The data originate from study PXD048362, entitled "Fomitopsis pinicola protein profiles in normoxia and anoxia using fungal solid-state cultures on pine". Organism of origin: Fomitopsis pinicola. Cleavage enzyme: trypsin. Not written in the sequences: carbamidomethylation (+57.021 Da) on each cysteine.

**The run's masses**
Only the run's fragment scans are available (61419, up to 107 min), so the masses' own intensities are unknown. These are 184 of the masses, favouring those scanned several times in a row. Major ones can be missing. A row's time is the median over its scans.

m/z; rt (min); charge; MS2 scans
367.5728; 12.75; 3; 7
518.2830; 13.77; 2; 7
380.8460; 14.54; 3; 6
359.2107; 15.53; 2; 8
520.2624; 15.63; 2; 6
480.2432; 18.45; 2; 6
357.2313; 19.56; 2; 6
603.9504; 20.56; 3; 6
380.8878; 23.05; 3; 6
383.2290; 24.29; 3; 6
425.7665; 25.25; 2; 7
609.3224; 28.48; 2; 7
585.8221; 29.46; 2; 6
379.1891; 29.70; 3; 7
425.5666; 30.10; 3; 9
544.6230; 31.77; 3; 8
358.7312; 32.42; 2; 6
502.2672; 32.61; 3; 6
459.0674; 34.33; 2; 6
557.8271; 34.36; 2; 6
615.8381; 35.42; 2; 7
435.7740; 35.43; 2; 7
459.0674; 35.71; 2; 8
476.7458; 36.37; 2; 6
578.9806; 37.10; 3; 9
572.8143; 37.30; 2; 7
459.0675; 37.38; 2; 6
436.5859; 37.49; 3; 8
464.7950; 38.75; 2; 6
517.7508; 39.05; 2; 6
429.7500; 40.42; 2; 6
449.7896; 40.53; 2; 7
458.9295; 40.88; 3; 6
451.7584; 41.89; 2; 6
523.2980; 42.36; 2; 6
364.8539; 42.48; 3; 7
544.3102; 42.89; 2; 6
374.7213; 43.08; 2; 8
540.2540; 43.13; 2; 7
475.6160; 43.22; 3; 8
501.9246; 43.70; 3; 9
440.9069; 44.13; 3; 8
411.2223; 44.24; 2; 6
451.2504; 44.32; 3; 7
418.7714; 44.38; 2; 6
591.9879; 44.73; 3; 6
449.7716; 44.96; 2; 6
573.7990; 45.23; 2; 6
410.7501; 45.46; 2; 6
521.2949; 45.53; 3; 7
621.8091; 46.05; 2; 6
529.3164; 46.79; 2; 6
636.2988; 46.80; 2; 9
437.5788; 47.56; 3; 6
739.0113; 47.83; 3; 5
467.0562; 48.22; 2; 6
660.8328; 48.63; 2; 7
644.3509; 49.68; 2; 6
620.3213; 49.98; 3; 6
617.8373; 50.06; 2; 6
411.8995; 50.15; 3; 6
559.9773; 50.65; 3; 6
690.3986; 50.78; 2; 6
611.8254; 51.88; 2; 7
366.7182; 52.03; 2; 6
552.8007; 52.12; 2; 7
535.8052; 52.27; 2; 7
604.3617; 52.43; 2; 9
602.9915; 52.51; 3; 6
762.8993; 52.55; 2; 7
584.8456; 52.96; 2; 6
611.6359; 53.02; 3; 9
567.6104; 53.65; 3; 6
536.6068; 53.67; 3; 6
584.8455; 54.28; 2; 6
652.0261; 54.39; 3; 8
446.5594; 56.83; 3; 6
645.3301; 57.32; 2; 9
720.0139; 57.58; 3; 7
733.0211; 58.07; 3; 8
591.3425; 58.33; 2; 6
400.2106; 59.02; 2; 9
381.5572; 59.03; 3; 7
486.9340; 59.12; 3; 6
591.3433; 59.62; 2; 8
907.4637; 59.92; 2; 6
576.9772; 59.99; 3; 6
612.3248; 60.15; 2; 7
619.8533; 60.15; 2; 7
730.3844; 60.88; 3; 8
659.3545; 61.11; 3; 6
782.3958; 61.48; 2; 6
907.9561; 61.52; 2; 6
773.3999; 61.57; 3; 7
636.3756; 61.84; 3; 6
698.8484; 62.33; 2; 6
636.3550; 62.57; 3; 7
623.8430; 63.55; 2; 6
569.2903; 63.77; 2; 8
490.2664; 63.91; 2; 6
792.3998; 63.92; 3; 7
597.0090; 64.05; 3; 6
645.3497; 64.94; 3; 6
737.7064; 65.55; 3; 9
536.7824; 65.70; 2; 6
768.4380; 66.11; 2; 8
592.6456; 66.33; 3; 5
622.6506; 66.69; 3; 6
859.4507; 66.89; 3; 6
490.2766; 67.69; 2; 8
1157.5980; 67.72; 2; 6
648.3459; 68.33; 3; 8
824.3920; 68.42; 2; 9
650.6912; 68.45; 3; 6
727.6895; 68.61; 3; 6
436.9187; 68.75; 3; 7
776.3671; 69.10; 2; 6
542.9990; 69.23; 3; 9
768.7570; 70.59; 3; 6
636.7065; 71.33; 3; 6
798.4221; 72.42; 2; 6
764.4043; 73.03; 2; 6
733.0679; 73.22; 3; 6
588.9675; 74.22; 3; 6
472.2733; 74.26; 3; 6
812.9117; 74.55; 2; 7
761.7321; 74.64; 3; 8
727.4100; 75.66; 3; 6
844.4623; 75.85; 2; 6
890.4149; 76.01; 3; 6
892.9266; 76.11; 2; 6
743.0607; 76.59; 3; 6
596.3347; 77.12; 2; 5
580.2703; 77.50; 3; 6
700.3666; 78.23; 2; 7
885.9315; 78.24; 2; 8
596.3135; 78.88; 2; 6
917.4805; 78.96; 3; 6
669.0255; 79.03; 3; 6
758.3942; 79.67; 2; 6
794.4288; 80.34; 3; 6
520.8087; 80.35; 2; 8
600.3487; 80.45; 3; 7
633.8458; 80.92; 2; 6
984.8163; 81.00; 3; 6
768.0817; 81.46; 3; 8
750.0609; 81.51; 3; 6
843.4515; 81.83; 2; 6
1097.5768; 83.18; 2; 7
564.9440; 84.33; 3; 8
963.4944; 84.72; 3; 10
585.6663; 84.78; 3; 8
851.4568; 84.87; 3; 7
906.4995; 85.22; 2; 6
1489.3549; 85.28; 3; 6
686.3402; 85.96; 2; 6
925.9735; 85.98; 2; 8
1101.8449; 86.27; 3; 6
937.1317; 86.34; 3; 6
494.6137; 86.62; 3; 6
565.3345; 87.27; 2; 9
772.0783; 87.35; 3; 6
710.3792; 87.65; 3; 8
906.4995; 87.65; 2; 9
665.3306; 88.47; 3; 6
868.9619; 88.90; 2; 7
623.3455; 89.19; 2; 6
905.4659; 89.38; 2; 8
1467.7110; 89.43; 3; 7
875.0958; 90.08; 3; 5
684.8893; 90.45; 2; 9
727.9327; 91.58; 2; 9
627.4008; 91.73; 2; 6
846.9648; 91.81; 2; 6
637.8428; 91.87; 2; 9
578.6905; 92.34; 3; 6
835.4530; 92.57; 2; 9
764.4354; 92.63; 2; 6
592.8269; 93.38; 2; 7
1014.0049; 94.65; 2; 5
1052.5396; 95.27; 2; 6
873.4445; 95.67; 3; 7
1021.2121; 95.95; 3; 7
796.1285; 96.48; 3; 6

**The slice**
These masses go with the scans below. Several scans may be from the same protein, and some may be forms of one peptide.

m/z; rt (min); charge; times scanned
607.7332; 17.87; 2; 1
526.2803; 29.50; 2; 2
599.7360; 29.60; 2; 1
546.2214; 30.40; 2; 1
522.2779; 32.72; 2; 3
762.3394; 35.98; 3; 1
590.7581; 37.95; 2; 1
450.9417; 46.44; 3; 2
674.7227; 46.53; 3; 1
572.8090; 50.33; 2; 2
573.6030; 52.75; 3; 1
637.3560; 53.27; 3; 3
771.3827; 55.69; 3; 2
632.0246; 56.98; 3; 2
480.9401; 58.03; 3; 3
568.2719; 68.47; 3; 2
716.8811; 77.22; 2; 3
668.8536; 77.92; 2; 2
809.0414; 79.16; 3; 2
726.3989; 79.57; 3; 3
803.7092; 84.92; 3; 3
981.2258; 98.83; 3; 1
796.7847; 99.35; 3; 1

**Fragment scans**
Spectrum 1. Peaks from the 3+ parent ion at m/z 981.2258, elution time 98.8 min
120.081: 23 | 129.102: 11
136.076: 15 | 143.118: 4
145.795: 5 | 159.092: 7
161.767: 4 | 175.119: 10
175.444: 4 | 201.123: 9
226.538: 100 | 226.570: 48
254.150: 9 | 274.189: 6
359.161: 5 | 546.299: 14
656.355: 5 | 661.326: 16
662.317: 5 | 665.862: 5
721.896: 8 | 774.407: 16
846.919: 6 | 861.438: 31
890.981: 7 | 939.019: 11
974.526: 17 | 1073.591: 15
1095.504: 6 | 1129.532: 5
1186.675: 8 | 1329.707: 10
Ranked matches:
1. VTAPGKLIYVDDGILSLLVLSIDGTNVR [probable]
Identified fragments:
ion	m/z
y1	175.119
y2	274.189
y5	546.299
y6	661.326
y7	774.407
y8	861.438
y9	974.526
y10	1073.591
y11	1186.675
b2	201.123
b13	1329.707
b14 2+	721.896
b3-H2O	254.150
b13-H2O 2+	656.355
imm(Y)	136.076

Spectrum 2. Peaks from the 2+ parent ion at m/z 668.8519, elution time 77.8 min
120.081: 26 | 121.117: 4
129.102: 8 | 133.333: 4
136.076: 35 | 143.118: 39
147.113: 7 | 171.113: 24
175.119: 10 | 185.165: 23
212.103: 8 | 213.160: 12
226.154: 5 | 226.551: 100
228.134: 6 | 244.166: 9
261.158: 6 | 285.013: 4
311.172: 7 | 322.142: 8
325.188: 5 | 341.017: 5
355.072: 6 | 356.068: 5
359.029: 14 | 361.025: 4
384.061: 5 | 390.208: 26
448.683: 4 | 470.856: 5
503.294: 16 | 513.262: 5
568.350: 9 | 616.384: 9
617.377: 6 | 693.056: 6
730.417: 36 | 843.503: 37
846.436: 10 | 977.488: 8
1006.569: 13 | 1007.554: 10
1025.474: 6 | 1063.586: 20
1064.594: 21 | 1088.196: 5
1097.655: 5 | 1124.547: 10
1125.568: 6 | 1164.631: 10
Ranked matches:
1. VLFMDYPNLPK [secure]
Identified fragments:
ion	m/z
y1	147.113
y2	244.166
y5	568.350
y7	846.436
y8	977.488
y9	1124.547
b2	213.160
y1-H2O	129.102
y2-H2O	226.154
a2	185.165
int. PNL	325.188
imm(F)	120.081
imm(Y)	136.076
Probably co-isolated: GLTGYLNLISQR (2+, m/z 667.88): b2 171.113, y1 175.119, y3 390.208, y4 503.294, y6 730.417, y7 843.503, y8 1006.569, y9 1063.586

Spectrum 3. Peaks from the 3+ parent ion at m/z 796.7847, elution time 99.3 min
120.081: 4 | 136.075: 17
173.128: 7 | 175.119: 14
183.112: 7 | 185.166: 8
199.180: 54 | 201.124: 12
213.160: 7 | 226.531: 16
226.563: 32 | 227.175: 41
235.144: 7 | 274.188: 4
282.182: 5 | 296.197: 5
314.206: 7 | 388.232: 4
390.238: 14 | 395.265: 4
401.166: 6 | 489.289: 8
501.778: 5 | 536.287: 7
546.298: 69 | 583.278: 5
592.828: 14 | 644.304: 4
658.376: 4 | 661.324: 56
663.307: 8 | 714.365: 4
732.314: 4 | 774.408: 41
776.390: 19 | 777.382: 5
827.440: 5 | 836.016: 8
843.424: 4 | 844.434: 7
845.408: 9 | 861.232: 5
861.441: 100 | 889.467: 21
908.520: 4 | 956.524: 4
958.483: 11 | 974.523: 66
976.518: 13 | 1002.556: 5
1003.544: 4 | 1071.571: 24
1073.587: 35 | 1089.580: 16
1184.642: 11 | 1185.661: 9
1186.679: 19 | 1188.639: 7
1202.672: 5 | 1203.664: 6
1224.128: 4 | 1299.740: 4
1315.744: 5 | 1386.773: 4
Against scan 1, the neutral mass is about 553.32 Da lighter. Shared peaks include that scan's y2, y5, y6, y7, y8, y9, y10 and y11. Shifted by that mass: scan 1's b13 to 776.390 (b7 here).
Ranked matches:
1. LIYVDDGILSLLVLSIDGTNVR [secure]
Identified fragments:
ion	m/z
y1	175.119
y2	274.188
y3	388.232
y5	546.298
y6	661.324
y7	774.408
y8	861.441
y9	974.523
y10	1073.587
y11	1186.679
y13	1386.773
b2	227.175
b3	390.238
b7	776.390
b8	889.467
b9	1002.556
b10	1089.580
b11	1202.672
b12	1315.744
y6-NH3	644.304
y8-H2O	843.424
y9-H2O	956.524
b10-H2O	1071.571
b11-H2O	1184.642
a2	199.180
int. LS-CO	173.128
int. LS-H2O	183.112
int. LV-CO	185.166
int. LS	201.124
int. LV	213.160
int. ILS-H2O	296.197
int. ILS	314.206
int. DDGI	401.166
imm(Y)	136.075

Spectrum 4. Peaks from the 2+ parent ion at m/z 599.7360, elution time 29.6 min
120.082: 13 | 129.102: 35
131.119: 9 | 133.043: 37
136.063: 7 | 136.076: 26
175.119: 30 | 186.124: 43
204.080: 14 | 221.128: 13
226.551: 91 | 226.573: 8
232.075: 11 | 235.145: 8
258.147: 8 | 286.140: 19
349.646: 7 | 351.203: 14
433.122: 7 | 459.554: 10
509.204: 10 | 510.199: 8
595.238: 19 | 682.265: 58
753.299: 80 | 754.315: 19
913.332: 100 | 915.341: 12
Ranked matches:
1. DGLCASCMER [secure]
Identified fragments:
ion	m/z
y1	175.119
y4	595.238
y5	682.265
y6	753.299
y7	913.332
b3	286.140
a3	258.147
int. CA-CO	204.080
int. CA	232.075
imm(C(cam))	133.043

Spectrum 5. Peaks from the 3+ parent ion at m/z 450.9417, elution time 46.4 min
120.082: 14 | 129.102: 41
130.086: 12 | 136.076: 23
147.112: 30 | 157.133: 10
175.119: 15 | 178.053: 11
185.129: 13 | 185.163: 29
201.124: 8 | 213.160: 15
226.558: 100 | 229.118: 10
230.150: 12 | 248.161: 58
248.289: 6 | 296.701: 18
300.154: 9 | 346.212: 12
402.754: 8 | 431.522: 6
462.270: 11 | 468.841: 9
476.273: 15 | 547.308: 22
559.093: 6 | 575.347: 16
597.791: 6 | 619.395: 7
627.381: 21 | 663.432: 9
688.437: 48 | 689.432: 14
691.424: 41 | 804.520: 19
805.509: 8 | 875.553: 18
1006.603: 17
Ranked matches:
1. PGIRPVAIALDTK [secure]
Identified fragments:
ion	m/z
y1	147.112
y2	248.161
y4	476.273
y5	547.308
y12 2+	627.381
b7	691.424
b7 2+	346.212
b8	804.520
b8 2+	402.754
b9	875.553
y1-H2O	129.102
y1-NH3	130.086
y2-H2O	230.150
a7	663.432
int. ALD	300.154

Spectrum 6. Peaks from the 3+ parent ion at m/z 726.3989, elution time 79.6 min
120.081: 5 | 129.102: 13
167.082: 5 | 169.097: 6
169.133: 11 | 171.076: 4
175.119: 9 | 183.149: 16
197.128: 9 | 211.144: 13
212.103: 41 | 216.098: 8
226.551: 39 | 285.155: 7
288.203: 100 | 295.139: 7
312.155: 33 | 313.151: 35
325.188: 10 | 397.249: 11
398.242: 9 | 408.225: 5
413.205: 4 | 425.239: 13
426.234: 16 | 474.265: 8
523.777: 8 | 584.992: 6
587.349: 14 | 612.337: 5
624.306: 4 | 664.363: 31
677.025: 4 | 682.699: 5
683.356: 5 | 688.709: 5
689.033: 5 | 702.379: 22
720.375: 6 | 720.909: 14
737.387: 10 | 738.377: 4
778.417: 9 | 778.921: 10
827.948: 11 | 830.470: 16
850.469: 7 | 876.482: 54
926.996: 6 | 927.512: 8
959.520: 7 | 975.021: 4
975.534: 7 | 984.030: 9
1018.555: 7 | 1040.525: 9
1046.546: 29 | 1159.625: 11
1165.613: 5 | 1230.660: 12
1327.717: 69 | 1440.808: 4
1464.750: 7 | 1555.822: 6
Ranked matches:
1. LPNTPVDLPALSEKDIADLR [secure]
Identified fragments:
ion	m/z
y1	175.119
y2	288.203
y4	474.265
y5	587.349
y6	702.379
y7	830.470
y8	959.520
y9	1046.546
y9 2+	523.777
y10	1159.625
y11	1230.660
y12	1327.717
y12 2+	664.363
y13	1440.808
y13 2+	720.909
y14	1555.822
y14 2+	778.417
y15 2+	827.948
y16 2+	876.482
y17 2+	926.996
y18 2+	984.030
b2	211.144
b3	325.188
b4	426.234
b7	737.387
b8	850.469
b10	1018.555
y18-H2O 2+	975.021
b4-H2O	408.225
a2	183.149
a4	398.242
int. PA	169.097
int. PV-CO	169.133
int. PV	197.128
int. PN	212.103
int. NT	216.098
int. PNT-H2O	295.139
int. PVD	312.155
int. PNT	313.151
int. TPVD	413.205
int. PVDL	425.239
y14 2+ isotope	778.921

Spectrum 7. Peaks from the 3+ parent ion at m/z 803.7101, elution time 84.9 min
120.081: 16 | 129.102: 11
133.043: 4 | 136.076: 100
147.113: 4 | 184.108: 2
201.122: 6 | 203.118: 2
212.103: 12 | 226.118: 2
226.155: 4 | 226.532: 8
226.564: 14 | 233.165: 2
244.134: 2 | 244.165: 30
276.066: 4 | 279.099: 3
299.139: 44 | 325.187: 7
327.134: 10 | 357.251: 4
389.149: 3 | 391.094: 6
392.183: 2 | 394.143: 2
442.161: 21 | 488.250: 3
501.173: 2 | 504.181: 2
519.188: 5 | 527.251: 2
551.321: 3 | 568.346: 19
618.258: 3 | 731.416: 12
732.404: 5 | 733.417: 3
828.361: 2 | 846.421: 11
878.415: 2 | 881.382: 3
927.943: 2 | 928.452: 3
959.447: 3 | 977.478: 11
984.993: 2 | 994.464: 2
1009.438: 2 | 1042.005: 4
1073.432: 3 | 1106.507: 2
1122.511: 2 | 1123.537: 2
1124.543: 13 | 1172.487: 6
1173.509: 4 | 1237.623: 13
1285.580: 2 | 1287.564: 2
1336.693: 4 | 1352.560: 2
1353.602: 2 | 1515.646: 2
Against scan 2, the neutral mass is about 1072.42 Da heavier. Recurring here: that scan's y1, y2, y5, y8 and y9. Moved by the same mass: that scan's b2 to 1285.580 (b10 here).
Ranked matches:
1. YYDICDDKVLFMDYPNLPK [secure]
Identified fragments:
ion	m/z
y1	147.113
y2	244.165
y3	357.251
y5	568.346
y6	731.416
y8	977.478
y9	1124.543
y10	1237.623
y11	1336.693
y15 2+	927.943
y17 2+	1042.005
y18 2+	1123.537
b2	327.134
b3	442.161
b8	1073.432
b9	1172.487
b10	1285.580
y1-H2O	129.102
y2-H2O	226.155
y5-NH3	551.321
a2	299.139
int. PN-CO	184.108
int. PN	212.103
int. CD	276.066
int. YD	279.099
int. PNL	325.187
int. DIC	389.149
int. CDD	391.094
int. YDI	392.183
int. FMD	394.143
int. YPNL	488.250
int. CDDK	519.188
imm(F)	120.081
imm(C(cam))	133.043
imm(Y)	136.076
y15 2+ isotope	928.452

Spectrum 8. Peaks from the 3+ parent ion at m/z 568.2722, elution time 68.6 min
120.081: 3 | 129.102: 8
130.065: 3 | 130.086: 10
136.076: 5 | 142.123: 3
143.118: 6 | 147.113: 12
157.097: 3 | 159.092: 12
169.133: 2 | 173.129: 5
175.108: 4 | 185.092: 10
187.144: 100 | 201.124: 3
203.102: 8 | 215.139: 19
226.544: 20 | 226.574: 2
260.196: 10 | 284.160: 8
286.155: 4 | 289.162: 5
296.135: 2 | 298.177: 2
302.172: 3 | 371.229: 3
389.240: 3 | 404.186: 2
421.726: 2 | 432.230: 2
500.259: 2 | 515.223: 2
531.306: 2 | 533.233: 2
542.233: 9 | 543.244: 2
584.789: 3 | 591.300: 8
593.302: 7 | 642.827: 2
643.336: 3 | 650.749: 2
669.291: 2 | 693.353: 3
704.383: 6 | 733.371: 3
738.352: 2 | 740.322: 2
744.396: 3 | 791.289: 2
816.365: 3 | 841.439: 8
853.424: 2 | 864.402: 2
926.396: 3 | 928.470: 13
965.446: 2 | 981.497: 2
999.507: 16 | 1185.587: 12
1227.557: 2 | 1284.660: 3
Ranked matches:
1. HAEGFPVTMSDVWAR [probable]
Identified fragments:
ion	m/z
y3	432.230
y4	531.306
y6	733.371
y7	864.402
y8	965.446
b5	542.233
b7	738.352
imm(F)	120.081
imm(W)	159.092
Probably co-isolated: TLTTVWASHLSDELK (3+, m/z 567.63): y1 147.113, b2 215.139, y2 260.196, y3 389.240, y5 591.300, y6 704.383, y7 841.439, y8 928.470, y9 999.507, y10 1185.587, y11 1284.660

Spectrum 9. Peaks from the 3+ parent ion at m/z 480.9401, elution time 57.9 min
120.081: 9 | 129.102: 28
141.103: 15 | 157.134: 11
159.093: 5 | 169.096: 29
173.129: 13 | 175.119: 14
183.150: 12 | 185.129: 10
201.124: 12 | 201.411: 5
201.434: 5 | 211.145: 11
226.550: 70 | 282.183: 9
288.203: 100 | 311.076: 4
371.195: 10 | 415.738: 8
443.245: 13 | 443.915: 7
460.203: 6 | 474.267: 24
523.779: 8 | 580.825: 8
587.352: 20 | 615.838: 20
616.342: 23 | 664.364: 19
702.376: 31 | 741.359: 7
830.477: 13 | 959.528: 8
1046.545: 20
Compared with scan 6, this peptide measures about 736.38 Da lighter. Recurring here: scan 6's y4, y5, y6, y7, y8, y9, y9 2+ and y12 2+. Shifted by that mass, divided by the ion's charge: that scan's b10 to 282.183 (b3 here), y18 2+ to 615.838 (y11 2+ here).
Ranked matches:
1. LPALSEKDIADLR [secure]
Identified fragments:
ion	m/z
y1	175.119
y2	288.203
y4	474.267
y5	587.352
y6	702.376
y7	830.477
y7 2+	415.738
y8	959.528
y9	1046.545
y9 2+	523.779
y11 2+	615.838
y12 2+	664.364
y12 3+	443.245
b2	211.145
b3	282.183
a2	183.150
int. PA-CO	141.103
int. AL-CO	157.134
int. PA	169.096
int. LS-CO	173.129
int. AL	185.129
int. LS	201.124
int. SEKD	460.203
y11 2+ isotope	616.342

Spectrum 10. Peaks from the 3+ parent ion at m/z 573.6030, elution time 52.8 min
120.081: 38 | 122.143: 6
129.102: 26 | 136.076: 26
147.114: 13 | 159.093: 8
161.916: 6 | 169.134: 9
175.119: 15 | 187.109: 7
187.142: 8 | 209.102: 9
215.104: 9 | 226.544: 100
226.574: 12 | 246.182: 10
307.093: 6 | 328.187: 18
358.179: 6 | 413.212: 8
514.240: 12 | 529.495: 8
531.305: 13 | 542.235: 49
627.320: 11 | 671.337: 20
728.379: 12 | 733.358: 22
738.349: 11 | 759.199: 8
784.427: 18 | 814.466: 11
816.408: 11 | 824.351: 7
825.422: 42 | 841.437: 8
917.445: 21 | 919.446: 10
Against scan 8, the neutral mass is about 15.99 Da heavier. Shared peaks include that scan's b5, b7, y4 and y6.
Ranked matches:
1. HAEGFPVTM[+15.9949]SDVWAR [probable]
Identified fragments:
ion	m/z
y1	175.119
y4	531.305
y6	733.358
b2	209.102
b5	542.235
b7	738.349
y6-H2O 2+	358.179
y8-CH4SO	917.445
a5	514.240
imm(F)	120.081
imm(W)	159.093

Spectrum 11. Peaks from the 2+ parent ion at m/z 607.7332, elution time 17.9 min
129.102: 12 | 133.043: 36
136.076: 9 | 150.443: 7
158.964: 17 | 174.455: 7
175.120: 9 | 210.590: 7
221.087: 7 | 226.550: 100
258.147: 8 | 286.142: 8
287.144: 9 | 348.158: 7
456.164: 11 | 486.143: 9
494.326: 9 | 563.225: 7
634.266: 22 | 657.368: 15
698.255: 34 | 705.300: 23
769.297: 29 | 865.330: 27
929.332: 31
Against scan 4, this peptide measures about 15.99 Da heavier. Recurring here: scan 4's b3 and y1. Shifted by that mass: scan 4's y5 to 698.255, y6 to 769.297, y7 to 929.332.
Ranked matches:
1. DGLCASCM[+15.9949]ER [probable]
Identified fragments:
ion	m/z
y1	175.120
y5	698.255
y6	769.297
y7	929.332
b3	286.142
y5-CH4SO	634.266
y6-CH4SO	705.300
y7-CH4SO	865.330
y7-H2O 2+	456.164
a3	258.147
imm(C(cam))	133.043

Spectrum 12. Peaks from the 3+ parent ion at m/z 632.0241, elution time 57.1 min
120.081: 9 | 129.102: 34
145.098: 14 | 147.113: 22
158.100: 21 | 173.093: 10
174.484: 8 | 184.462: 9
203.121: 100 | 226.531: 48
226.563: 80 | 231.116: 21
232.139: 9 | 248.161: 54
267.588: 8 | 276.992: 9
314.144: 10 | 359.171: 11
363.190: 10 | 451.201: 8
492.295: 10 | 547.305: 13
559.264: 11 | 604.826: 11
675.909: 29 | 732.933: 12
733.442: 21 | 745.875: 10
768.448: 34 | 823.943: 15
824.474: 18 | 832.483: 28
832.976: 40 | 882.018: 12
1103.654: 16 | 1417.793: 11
Against scan 5, this peptide measures about 543.25 Da heavier. Recurring here: scan 5's y1, y2 and y5.
Ranked matches:
1. MVQANPGIRPVAIALDTK [secure]
Identified fragments:
ion	m/z
y1	147.113
y2	248.161
y3	363.190
y5	547.305
y13 2+	675.909
y14 2+	732.933
y15 2+	768.448
y16 2+	832.483
y17 2+	882.018
b2	231.116
b3	359.171
b16 2+	823.943
y1-H2O	129.102
y3-H2O 2+	173.093
a2	203.121
int. QAN	314.144

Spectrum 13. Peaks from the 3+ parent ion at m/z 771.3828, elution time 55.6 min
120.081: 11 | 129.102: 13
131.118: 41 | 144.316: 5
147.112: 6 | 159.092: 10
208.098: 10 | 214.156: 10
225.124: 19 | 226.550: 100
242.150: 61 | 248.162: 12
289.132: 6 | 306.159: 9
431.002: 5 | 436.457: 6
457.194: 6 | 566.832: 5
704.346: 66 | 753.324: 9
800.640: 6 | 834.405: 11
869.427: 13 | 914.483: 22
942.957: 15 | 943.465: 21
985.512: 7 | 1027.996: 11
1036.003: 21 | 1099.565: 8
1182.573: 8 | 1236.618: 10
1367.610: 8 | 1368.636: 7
Ranked matches:
1. LQWFASQNTHNAPIPTEETK [secure]
Identified fragments:
ion	m/z
y1	147.112
y2	248.162
y6	704.346
y8	914.483
y9	985.512
y10	1099.565
y11	1236.618
y16 2+	869.427
y17 2+	942.957
y18 2+	1036.003
b2	242.150
y1-H2O	129.102
b2-NH3	225.124
a2	214.156
int. PTEE	457.194
imm(F)	120.081
imm(W)	159.092
y17 2+ isotope	943.465

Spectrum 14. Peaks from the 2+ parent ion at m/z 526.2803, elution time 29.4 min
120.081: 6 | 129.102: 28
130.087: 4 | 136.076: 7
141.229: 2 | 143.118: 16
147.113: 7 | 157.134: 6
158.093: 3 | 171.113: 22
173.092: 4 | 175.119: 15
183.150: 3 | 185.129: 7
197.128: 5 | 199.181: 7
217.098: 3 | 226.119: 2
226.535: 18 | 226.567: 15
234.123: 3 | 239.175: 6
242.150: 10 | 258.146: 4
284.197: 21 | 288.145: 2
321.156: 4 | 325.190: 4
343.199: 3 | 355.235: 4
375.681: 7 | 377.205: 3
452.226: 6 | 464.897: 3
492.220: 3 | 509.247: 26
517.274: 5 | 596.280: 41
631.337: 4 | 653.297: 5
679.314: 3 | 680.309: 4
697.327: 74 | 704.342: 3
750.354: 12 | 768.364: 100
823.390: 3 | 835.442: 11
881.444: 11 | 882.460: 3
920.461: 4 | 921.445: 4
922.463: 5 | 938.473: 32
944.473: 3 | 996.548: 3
Ranked matches:
1. LGIATSGGGYR [secure]
Identified fragments:
ion	m/z
y1	175.119
y4	452.226
y5	509.247
y6	596.280
y7	697.327
y8	768.364
y9	881.444
y10	938.473
b2	171.113
b3	284.197
b4	355.235
y1-NH3	158.093
y2-NH3	321.156
y5-NH3	492.220
y7-H2O	679.314
y8-H2O	750.354
y8-H2O 2+	375.681
y10-H2O	920.461
y10-NH3	921.445
a2	143.118
precursor-H2O 2+	517.274
int. IA-CO	157.134
int. AT	173.092
int. IA	185.129
int. GIA	242.150
int. GIAT	343.199
imm(Y)	136.076

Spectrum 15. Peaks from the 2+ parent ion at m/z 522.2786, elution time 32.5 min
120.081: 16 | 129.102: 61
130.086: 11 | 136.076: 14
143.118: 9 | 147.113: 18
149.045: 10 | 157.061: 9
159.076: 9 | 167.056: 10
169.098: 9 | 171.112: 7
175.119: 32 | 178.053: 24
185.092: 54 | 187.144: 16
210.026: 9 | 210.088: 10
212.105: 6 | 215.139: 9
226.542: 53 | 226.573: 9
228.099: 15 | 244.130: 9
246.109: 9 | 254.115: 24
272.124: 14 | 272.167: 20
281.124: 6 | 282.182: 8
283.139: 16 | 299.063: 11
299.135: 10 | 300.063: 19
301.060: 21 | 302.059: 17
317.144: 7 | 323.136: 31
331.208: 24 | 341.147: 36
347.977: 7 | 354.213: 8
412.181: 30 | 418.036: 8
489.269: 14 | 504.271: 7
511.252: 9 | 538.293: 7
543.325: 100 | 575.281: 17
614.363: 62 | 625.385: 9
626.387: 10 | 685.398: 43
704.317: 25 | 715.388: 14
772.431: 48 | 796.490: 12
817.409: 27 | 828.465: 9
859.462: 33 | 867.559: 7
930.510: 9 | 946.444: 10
Ranked matches:
1. [+42.0106]-AASSAAPIASR [secure]
Identified fragments:
ion	m/z
y1	175.119
y5	543.325
y5 2+	272.167
y6	614.363
y7	685.398
y8	772.431
y9	859.462
y10	930.510
b2	185.092
b3	272.124
b3-H2O	254.115
b4-H2O	341.147
b5-H2O	412.181
a3	244.130
int. AS	159.076
int. AP	169.098
int. ASS-H2O	228.099
int. ASS	246.109
int. API	282.182
int. ASSA	317.144

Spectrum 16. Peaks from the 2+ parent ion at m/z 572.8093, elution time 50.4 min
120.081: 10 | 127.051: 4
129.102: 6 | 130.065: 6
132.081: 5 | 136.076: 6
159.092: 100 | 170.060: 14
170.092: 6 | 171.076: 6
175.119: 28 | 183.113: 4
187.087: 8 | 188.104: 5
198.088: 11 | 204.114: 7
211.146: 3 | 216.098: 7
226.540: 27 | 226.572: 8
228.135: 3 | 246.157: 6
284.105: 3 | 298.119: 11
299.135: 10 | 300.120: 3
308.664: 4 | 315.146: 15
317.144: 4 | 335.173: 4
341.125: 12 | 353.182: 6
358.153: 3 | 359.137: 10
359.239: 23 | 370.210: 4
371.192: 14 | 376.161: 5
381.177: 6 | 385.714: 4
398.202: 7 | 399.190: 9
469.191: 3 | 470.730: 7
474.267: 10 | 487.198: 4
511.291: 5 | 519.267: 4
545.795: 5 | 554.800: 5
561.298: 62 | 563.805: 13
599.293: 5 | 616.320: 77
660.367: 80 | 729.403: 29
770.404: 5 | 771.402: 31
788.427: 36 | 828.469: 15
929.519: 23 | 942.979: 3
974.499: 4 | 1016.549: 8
Ranked matches:
1. QSTVLPSAWR [secure]
Identified fragments:
ion	m/z
y1	175.119
y4	519.267
y5	616.320
y5 2+	308.664
y6	729.403
y7	828.469
y8	929.519
y9	1016.549
b2	216.098
b3	317.144
y5-NH3	599.293
b2-H2O	198.088
b3-H2O	299.135
b3-NH3	300.120
b4-H2O	398.202
b4-NH3	399.190
b5-H2O	511.291
a2	188.104
precursor-H2O 2+	563.805
int. LP	211.146
imm(W)	159.092
Probably co-isolated: GDWQVSDIAR (2+, m/z 573.78): y2 246.157, b3 359.137, y3 359.239, y4 474.267, y5 561.298, y6 660.367, y7 788.427, y8 974.499

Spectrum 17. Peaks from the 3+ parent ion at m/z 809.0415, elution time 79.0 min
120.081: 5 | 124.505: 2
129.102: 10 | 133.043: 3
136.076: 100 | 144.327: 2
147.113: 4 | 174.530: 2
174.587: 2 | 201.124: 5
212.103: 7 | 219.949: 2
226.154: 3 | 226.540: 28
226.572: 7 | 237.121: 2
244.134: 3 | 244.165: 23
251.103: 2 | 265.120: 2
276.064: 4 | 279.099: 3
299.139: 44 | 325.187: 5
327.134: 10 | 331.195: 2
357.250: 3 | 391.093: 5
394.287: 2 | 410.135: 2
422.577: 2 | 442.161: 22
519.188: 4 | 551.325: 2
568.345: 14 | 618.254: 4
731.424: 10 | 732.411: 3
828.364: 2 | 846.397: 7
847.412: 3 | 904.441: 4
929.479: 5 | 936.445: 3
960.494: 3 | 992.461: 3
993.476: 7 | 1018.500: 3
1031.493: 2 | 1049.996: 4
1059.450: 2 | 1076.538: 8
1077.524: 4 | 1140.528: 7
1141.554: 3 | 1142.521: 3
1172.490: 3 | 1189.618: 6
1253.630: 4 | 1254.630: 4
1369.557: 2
Against scan 7, this peptide measures about 15.99 Da heavier. The peaks in common include scan 7's b2, b3, b9, y1, y2, y3 and y5. Moved by the same mass, divided by the ion's charge: scan 7's y8 to 993.476, y9 to 1140.528, y10 to 1253.630, y17 2+ to 1049.996.
Ranked matches:
1. YYDICDDKVLFM[+15.9949]DYPNLPK [secure]
Identified fragments:
ion	m/z
y1	147.113
y2	244.165
y3	357.250
y5	568.345
y8	993.476
y9	1140.528
y10	1253.630
y17 2+	1049.996
b2	327.134
b3	442.161
b9	1172.490
y1-H2O	129.102
y2-H2O	226.154
y5-NH3	551.325
y8-CH4SO	929.479
y9-CH4SO	1076.538
y14-NH3 2+	847.412
a2	299.139
int. PN	212.103
int. YD-CO	251.103
int. CD	276.064
int. YD	279.099
int. PNL	325.187
int. CDD	391.093
int. FM[+15.9949]D	410.135
int. CDDK	519.188
imm(F)	120.081
imm(C(cam))	133.043
imm(Y)	136.076
y10 isotope	1254.630

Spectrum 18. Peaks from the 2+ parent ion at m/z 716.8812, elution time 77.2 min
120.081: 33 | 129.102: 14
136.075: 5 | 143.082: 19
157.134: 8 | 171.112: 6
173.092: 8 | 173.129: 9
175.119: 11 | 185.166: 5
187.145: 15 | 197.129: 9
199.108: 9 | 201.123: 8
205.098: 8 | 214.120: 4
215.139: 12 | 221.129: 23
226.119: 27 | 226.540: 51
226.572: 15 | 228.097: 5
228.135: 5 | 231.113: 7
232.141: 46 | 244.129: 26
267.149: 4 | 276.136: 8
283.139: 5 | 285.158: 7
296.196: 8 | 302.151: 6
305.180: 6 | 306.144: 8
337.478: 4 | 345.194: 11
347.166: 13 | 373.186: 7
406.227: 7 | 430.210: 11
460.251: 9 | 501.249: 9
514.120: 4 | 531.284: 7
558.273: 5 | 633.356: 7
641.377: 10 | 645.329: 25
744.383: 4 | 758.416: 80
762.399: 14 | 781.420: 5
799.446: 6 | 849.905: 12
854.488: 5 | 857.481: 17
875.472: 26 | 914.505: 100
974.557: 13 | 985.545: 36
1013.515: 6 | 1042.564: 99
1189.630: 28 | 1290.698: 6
Ranked matches:
1. AATFGAGVLNALDGR [secure]
Identified fragments:
ion	m/z
y1	175.119
y2	232.141
y3	347.166
y4	460.251
y5	531.284
y6	645.329
y7	758.416
y8	857.481
y9	914.505
y10	985.545
y11	1042.564
y12	1189.630
b2	143.082
b3	244.129
b3-H2O	226.119
b4-H2O	373.186
b5-H2O	430.210
b6-H2O	501.249
b7-H2O	558.273
int. AT	173.092
int. FG	205.098
int. LN	228.135
int. FGA	276.136
int. GAGV	285.158
int. TFG	306.144
imm(F)	120.081

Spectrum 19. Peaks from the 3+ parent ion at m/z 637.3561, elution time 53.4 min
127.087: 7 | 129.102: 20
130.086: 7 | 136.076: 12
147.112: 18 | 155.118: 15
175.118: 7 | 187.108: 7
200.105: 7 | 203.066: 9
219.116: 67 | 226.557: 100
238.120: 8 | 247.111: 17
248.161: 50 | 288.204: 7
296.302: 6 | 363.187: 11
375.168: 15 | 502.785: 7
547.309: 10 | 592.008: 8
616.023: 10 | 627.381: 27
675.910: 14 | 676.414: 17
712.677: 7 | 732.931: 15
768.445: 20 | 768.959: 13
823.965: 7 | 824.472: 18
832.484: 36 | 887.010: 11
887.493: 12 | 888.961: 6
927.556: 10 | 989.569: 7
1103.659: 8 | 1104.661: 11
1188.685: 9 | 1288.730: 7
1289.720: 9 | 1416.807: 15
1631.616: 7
Compared with scan 12, this peptide measures about 16.00 Da heavier. Shared peaks include scan 12's y1, y2, y3, y5, y13 2+, y14 2+, y15 2+ and y16 2+. Moved by the same mass: that scan's b2 to 247.111, b3 to 375.168.
Ranked matches:
1. M[+15.9949]VQANPGIRPVAIALDTK [secure]
Identified fragments:
ion	m/z
y1	147.112
y2	248.161
y3	363.187
y5	547.309
y9	927.556
y12 2+	627.381
y13 2+	675.910
y14 2+	732.931
y15 2+	768.445
y16 2+	832.484
b2	247.111
b3	375.168
y1-H2O	129.102
y1-NH3	130.086
y16-NH3 2+	823.965
a2	219.116
precursor-CH4SO 3+	616.023
int. QA	200.105
y13 2+ isotope	676.414

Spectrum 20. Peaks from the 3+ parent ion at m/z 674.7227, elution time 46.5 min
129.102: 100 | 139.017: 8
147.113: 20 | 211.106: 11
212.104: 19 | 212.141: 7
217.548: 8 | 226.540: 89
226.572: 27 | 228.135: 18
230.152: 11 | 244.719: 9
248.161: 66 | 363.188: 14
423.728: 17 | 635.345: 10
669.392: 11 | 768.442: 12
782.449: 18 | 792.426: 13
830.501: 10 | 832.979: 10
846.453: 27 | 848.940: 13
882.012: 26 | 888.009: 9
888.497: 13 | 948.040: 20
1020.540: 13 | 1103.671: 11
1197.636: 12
Against scan 12, the neutral mass is about 128.10 Da heavier. The peaks in common include that scan's y1, y2, y3, y15 2+ and y17 2+. Shifted by that mass, divided by the ion's charge: scan 12's b16 2+ to 888.009 (b17 2+ here).
Ranked matches:
1. KMVQANPGIRPVAIALDTK [probable]
Identified fragments:
ion	m/z
y1	147.113
y2	248.161
y3	363.188
y8	830.501
y15 2+	768.442
y17 2+	882.012
b17 2+	888.009
y1-H2O	129.102
y2-H2O	230.152

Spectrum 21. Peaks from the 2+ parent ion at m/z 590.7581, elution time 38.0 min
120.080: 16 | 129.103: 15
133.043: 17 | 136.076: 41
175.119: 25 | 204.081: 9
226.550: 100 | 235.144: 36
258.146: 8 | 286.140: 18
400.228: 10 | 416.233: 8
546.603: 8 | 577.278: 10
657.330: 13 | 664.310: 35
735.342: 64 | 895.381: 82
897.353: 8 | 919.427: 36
Ranked matches:
1. DGLCASCLER [secure]
Identified fragments:
ion	m/z
y1	175.119
y4	577.278
y5	664.310
y6	735.342
y7	895.381
b3	286.140
a3	258.146
imm(C(cam))	133.043

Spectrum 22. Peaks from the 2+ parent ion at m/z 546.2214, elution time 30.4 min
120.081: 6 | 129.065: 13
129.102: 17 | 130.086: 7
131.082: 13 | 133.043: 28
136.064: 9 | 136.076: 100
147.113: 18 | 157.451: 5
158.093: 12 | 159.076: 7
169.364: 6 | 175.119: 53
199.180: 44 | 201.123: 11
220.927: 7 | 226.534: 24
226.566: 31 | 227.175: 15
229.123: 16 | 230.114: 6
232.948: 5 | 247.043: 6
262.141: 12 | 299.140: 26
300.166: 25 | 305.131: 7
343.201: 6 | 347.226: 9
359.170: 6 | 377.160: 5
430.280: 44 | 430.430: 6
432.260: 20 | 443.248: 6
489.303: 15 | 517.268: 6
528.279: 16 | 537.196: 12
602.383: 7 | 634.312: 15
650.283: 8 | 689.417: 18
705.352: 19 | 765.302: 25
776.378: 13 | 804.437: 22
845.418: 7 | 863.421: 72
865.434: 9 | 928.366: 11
Ranked matches:
1. YYDICDDK [secure]
Identified fragments:
ion	m/z
y1	147.113
y2	262.141
y3	377.160
y4	537.196
y5	650.283
y6	765.302
y7	928.366
y1-H2O	129.102
y1-NH3	130.086
a2	299.140
imm(C(cam))	133.043
imm(Y)	136.076
Probably co-isolated: AGCDSLAASIK (2+, m/z 546.77): b2 129.065, y3 347.226, y5 489.303, y6 602.383, y7 689.417

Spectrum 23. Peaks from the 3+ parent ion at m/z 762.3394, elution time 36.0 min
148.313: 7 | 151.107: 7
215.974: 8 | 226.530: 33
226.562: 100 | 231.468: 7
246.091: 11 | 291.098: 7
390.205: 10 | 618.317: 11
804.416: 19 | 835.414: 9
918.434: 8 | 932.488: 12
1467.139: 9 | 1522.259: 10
Ranked matches:
1. MNFSHGSYEYHQSVIDNTR [probable]
Identified fragments:
ion	m/z
y3	390.205
y5	618.317
y7	804.416
y8	932.488
b2	246.091

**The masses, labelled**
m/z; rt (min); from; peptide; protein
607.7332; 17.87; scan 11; DGLCASCM[+15.9949]ER; Lysophospholipase (S8FBN5)
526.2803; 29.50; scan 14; LGIATSGGGYR; Lysophospholipase (S8FBN5)
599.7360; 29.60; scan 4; DGLCASCMER; Lysophospholipase (S8FBN5)
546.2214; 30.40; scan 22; YYDICDDK; Pyruvate kinase (S8EID1)
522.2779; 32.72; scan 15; [+42.0106]-AASSAAPIASR; Pyruvate kinase (S8EID1)
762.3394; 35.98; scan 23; MNFSHGSYEYHQSVIDNTR; Pyruvate kinase (S8EID1)
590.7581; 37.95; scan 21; DGLCASCLER; a variant or close relative of Lysophospholipase (S8FBN5)
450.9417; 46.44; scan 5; PGIRPVAIALDTK; Pyruvate kinase (S8EID1)
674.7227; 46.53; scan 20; KMVQANPGIRPVAIALDTK; Pyruvate kinase (S8EID1)
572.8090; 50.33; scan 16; QSTVLPSAWR; Lysophospholipase (S8FBN5)
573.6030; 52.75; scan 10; HAEGFPVTM[+15.9949]SDVWAR; Lysophospholipase (S8FBN5)
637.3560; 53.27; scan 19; M[+15.9949]VQANPGIRPVAIALDTK; Pyruvate kinase (S8EID1)
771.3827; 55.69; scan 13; LQWFASQNTHNAPIPTEETK; Pyruvate kinase (S8EID1)
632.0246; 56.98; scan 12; MVQANPGIRPVAIALDTK; Pyruvate kinase (S8EID1)
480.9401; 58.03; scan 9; LPALSEKDIADLR; Pyruvate kinase (S8EID1)
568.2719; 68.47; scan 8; HAEGFPVTMSDVWAR; Lysophospholipase (S8FBN5)
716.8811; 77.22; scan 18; AATFGAGVLNALDGR; Lysophospholipase (S8FBN5)
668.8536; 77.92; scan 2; VLFMDYPNLPK; Pyruvate kinase (S8EID1)
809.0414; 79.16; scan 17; YYDICDDKVLFM[+15.9949]DYPNLPK; Pyruvate kinase (S8EID1)
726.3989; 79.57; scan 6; LPNTPVDLPALSEKDIADLR; Pyruvate kinase (S8EID1)
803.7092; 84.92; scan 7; YYDICDDKVLFMDYPNLPK; Pyruvate kinase (S8EID1)
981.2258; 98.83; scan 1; VTAPGKLIYVDDGILSLLVLSIDGTNVR; Pyruvate kinase (S8EID1)
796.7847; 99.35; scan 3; LIYVDDGILSLLVLSIDGTNVR; Pyruvate kinase (S8EID1)

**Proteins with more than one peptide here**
- Scans 1, 2, 3, 5, 6, 7, 9, 12, 13, 15, 17, 19, 20, 22 and 23: 13 peptides of Pyruvate kinase (FOMPIDRAFT_87594, S8EID1, Fomitopsis schrenkii). These scans cover residues 2-32, 74-111, 142-188 and 205-224 of its 541 residues.
- Scans 4, 8, 10, 11, 14, 16, 18 and 21: 6 peptides of Lysophospholipase (FOMPIDRAFT_1017327, S8FBN5, Fomitopsis schrenkii) or of its close relatives.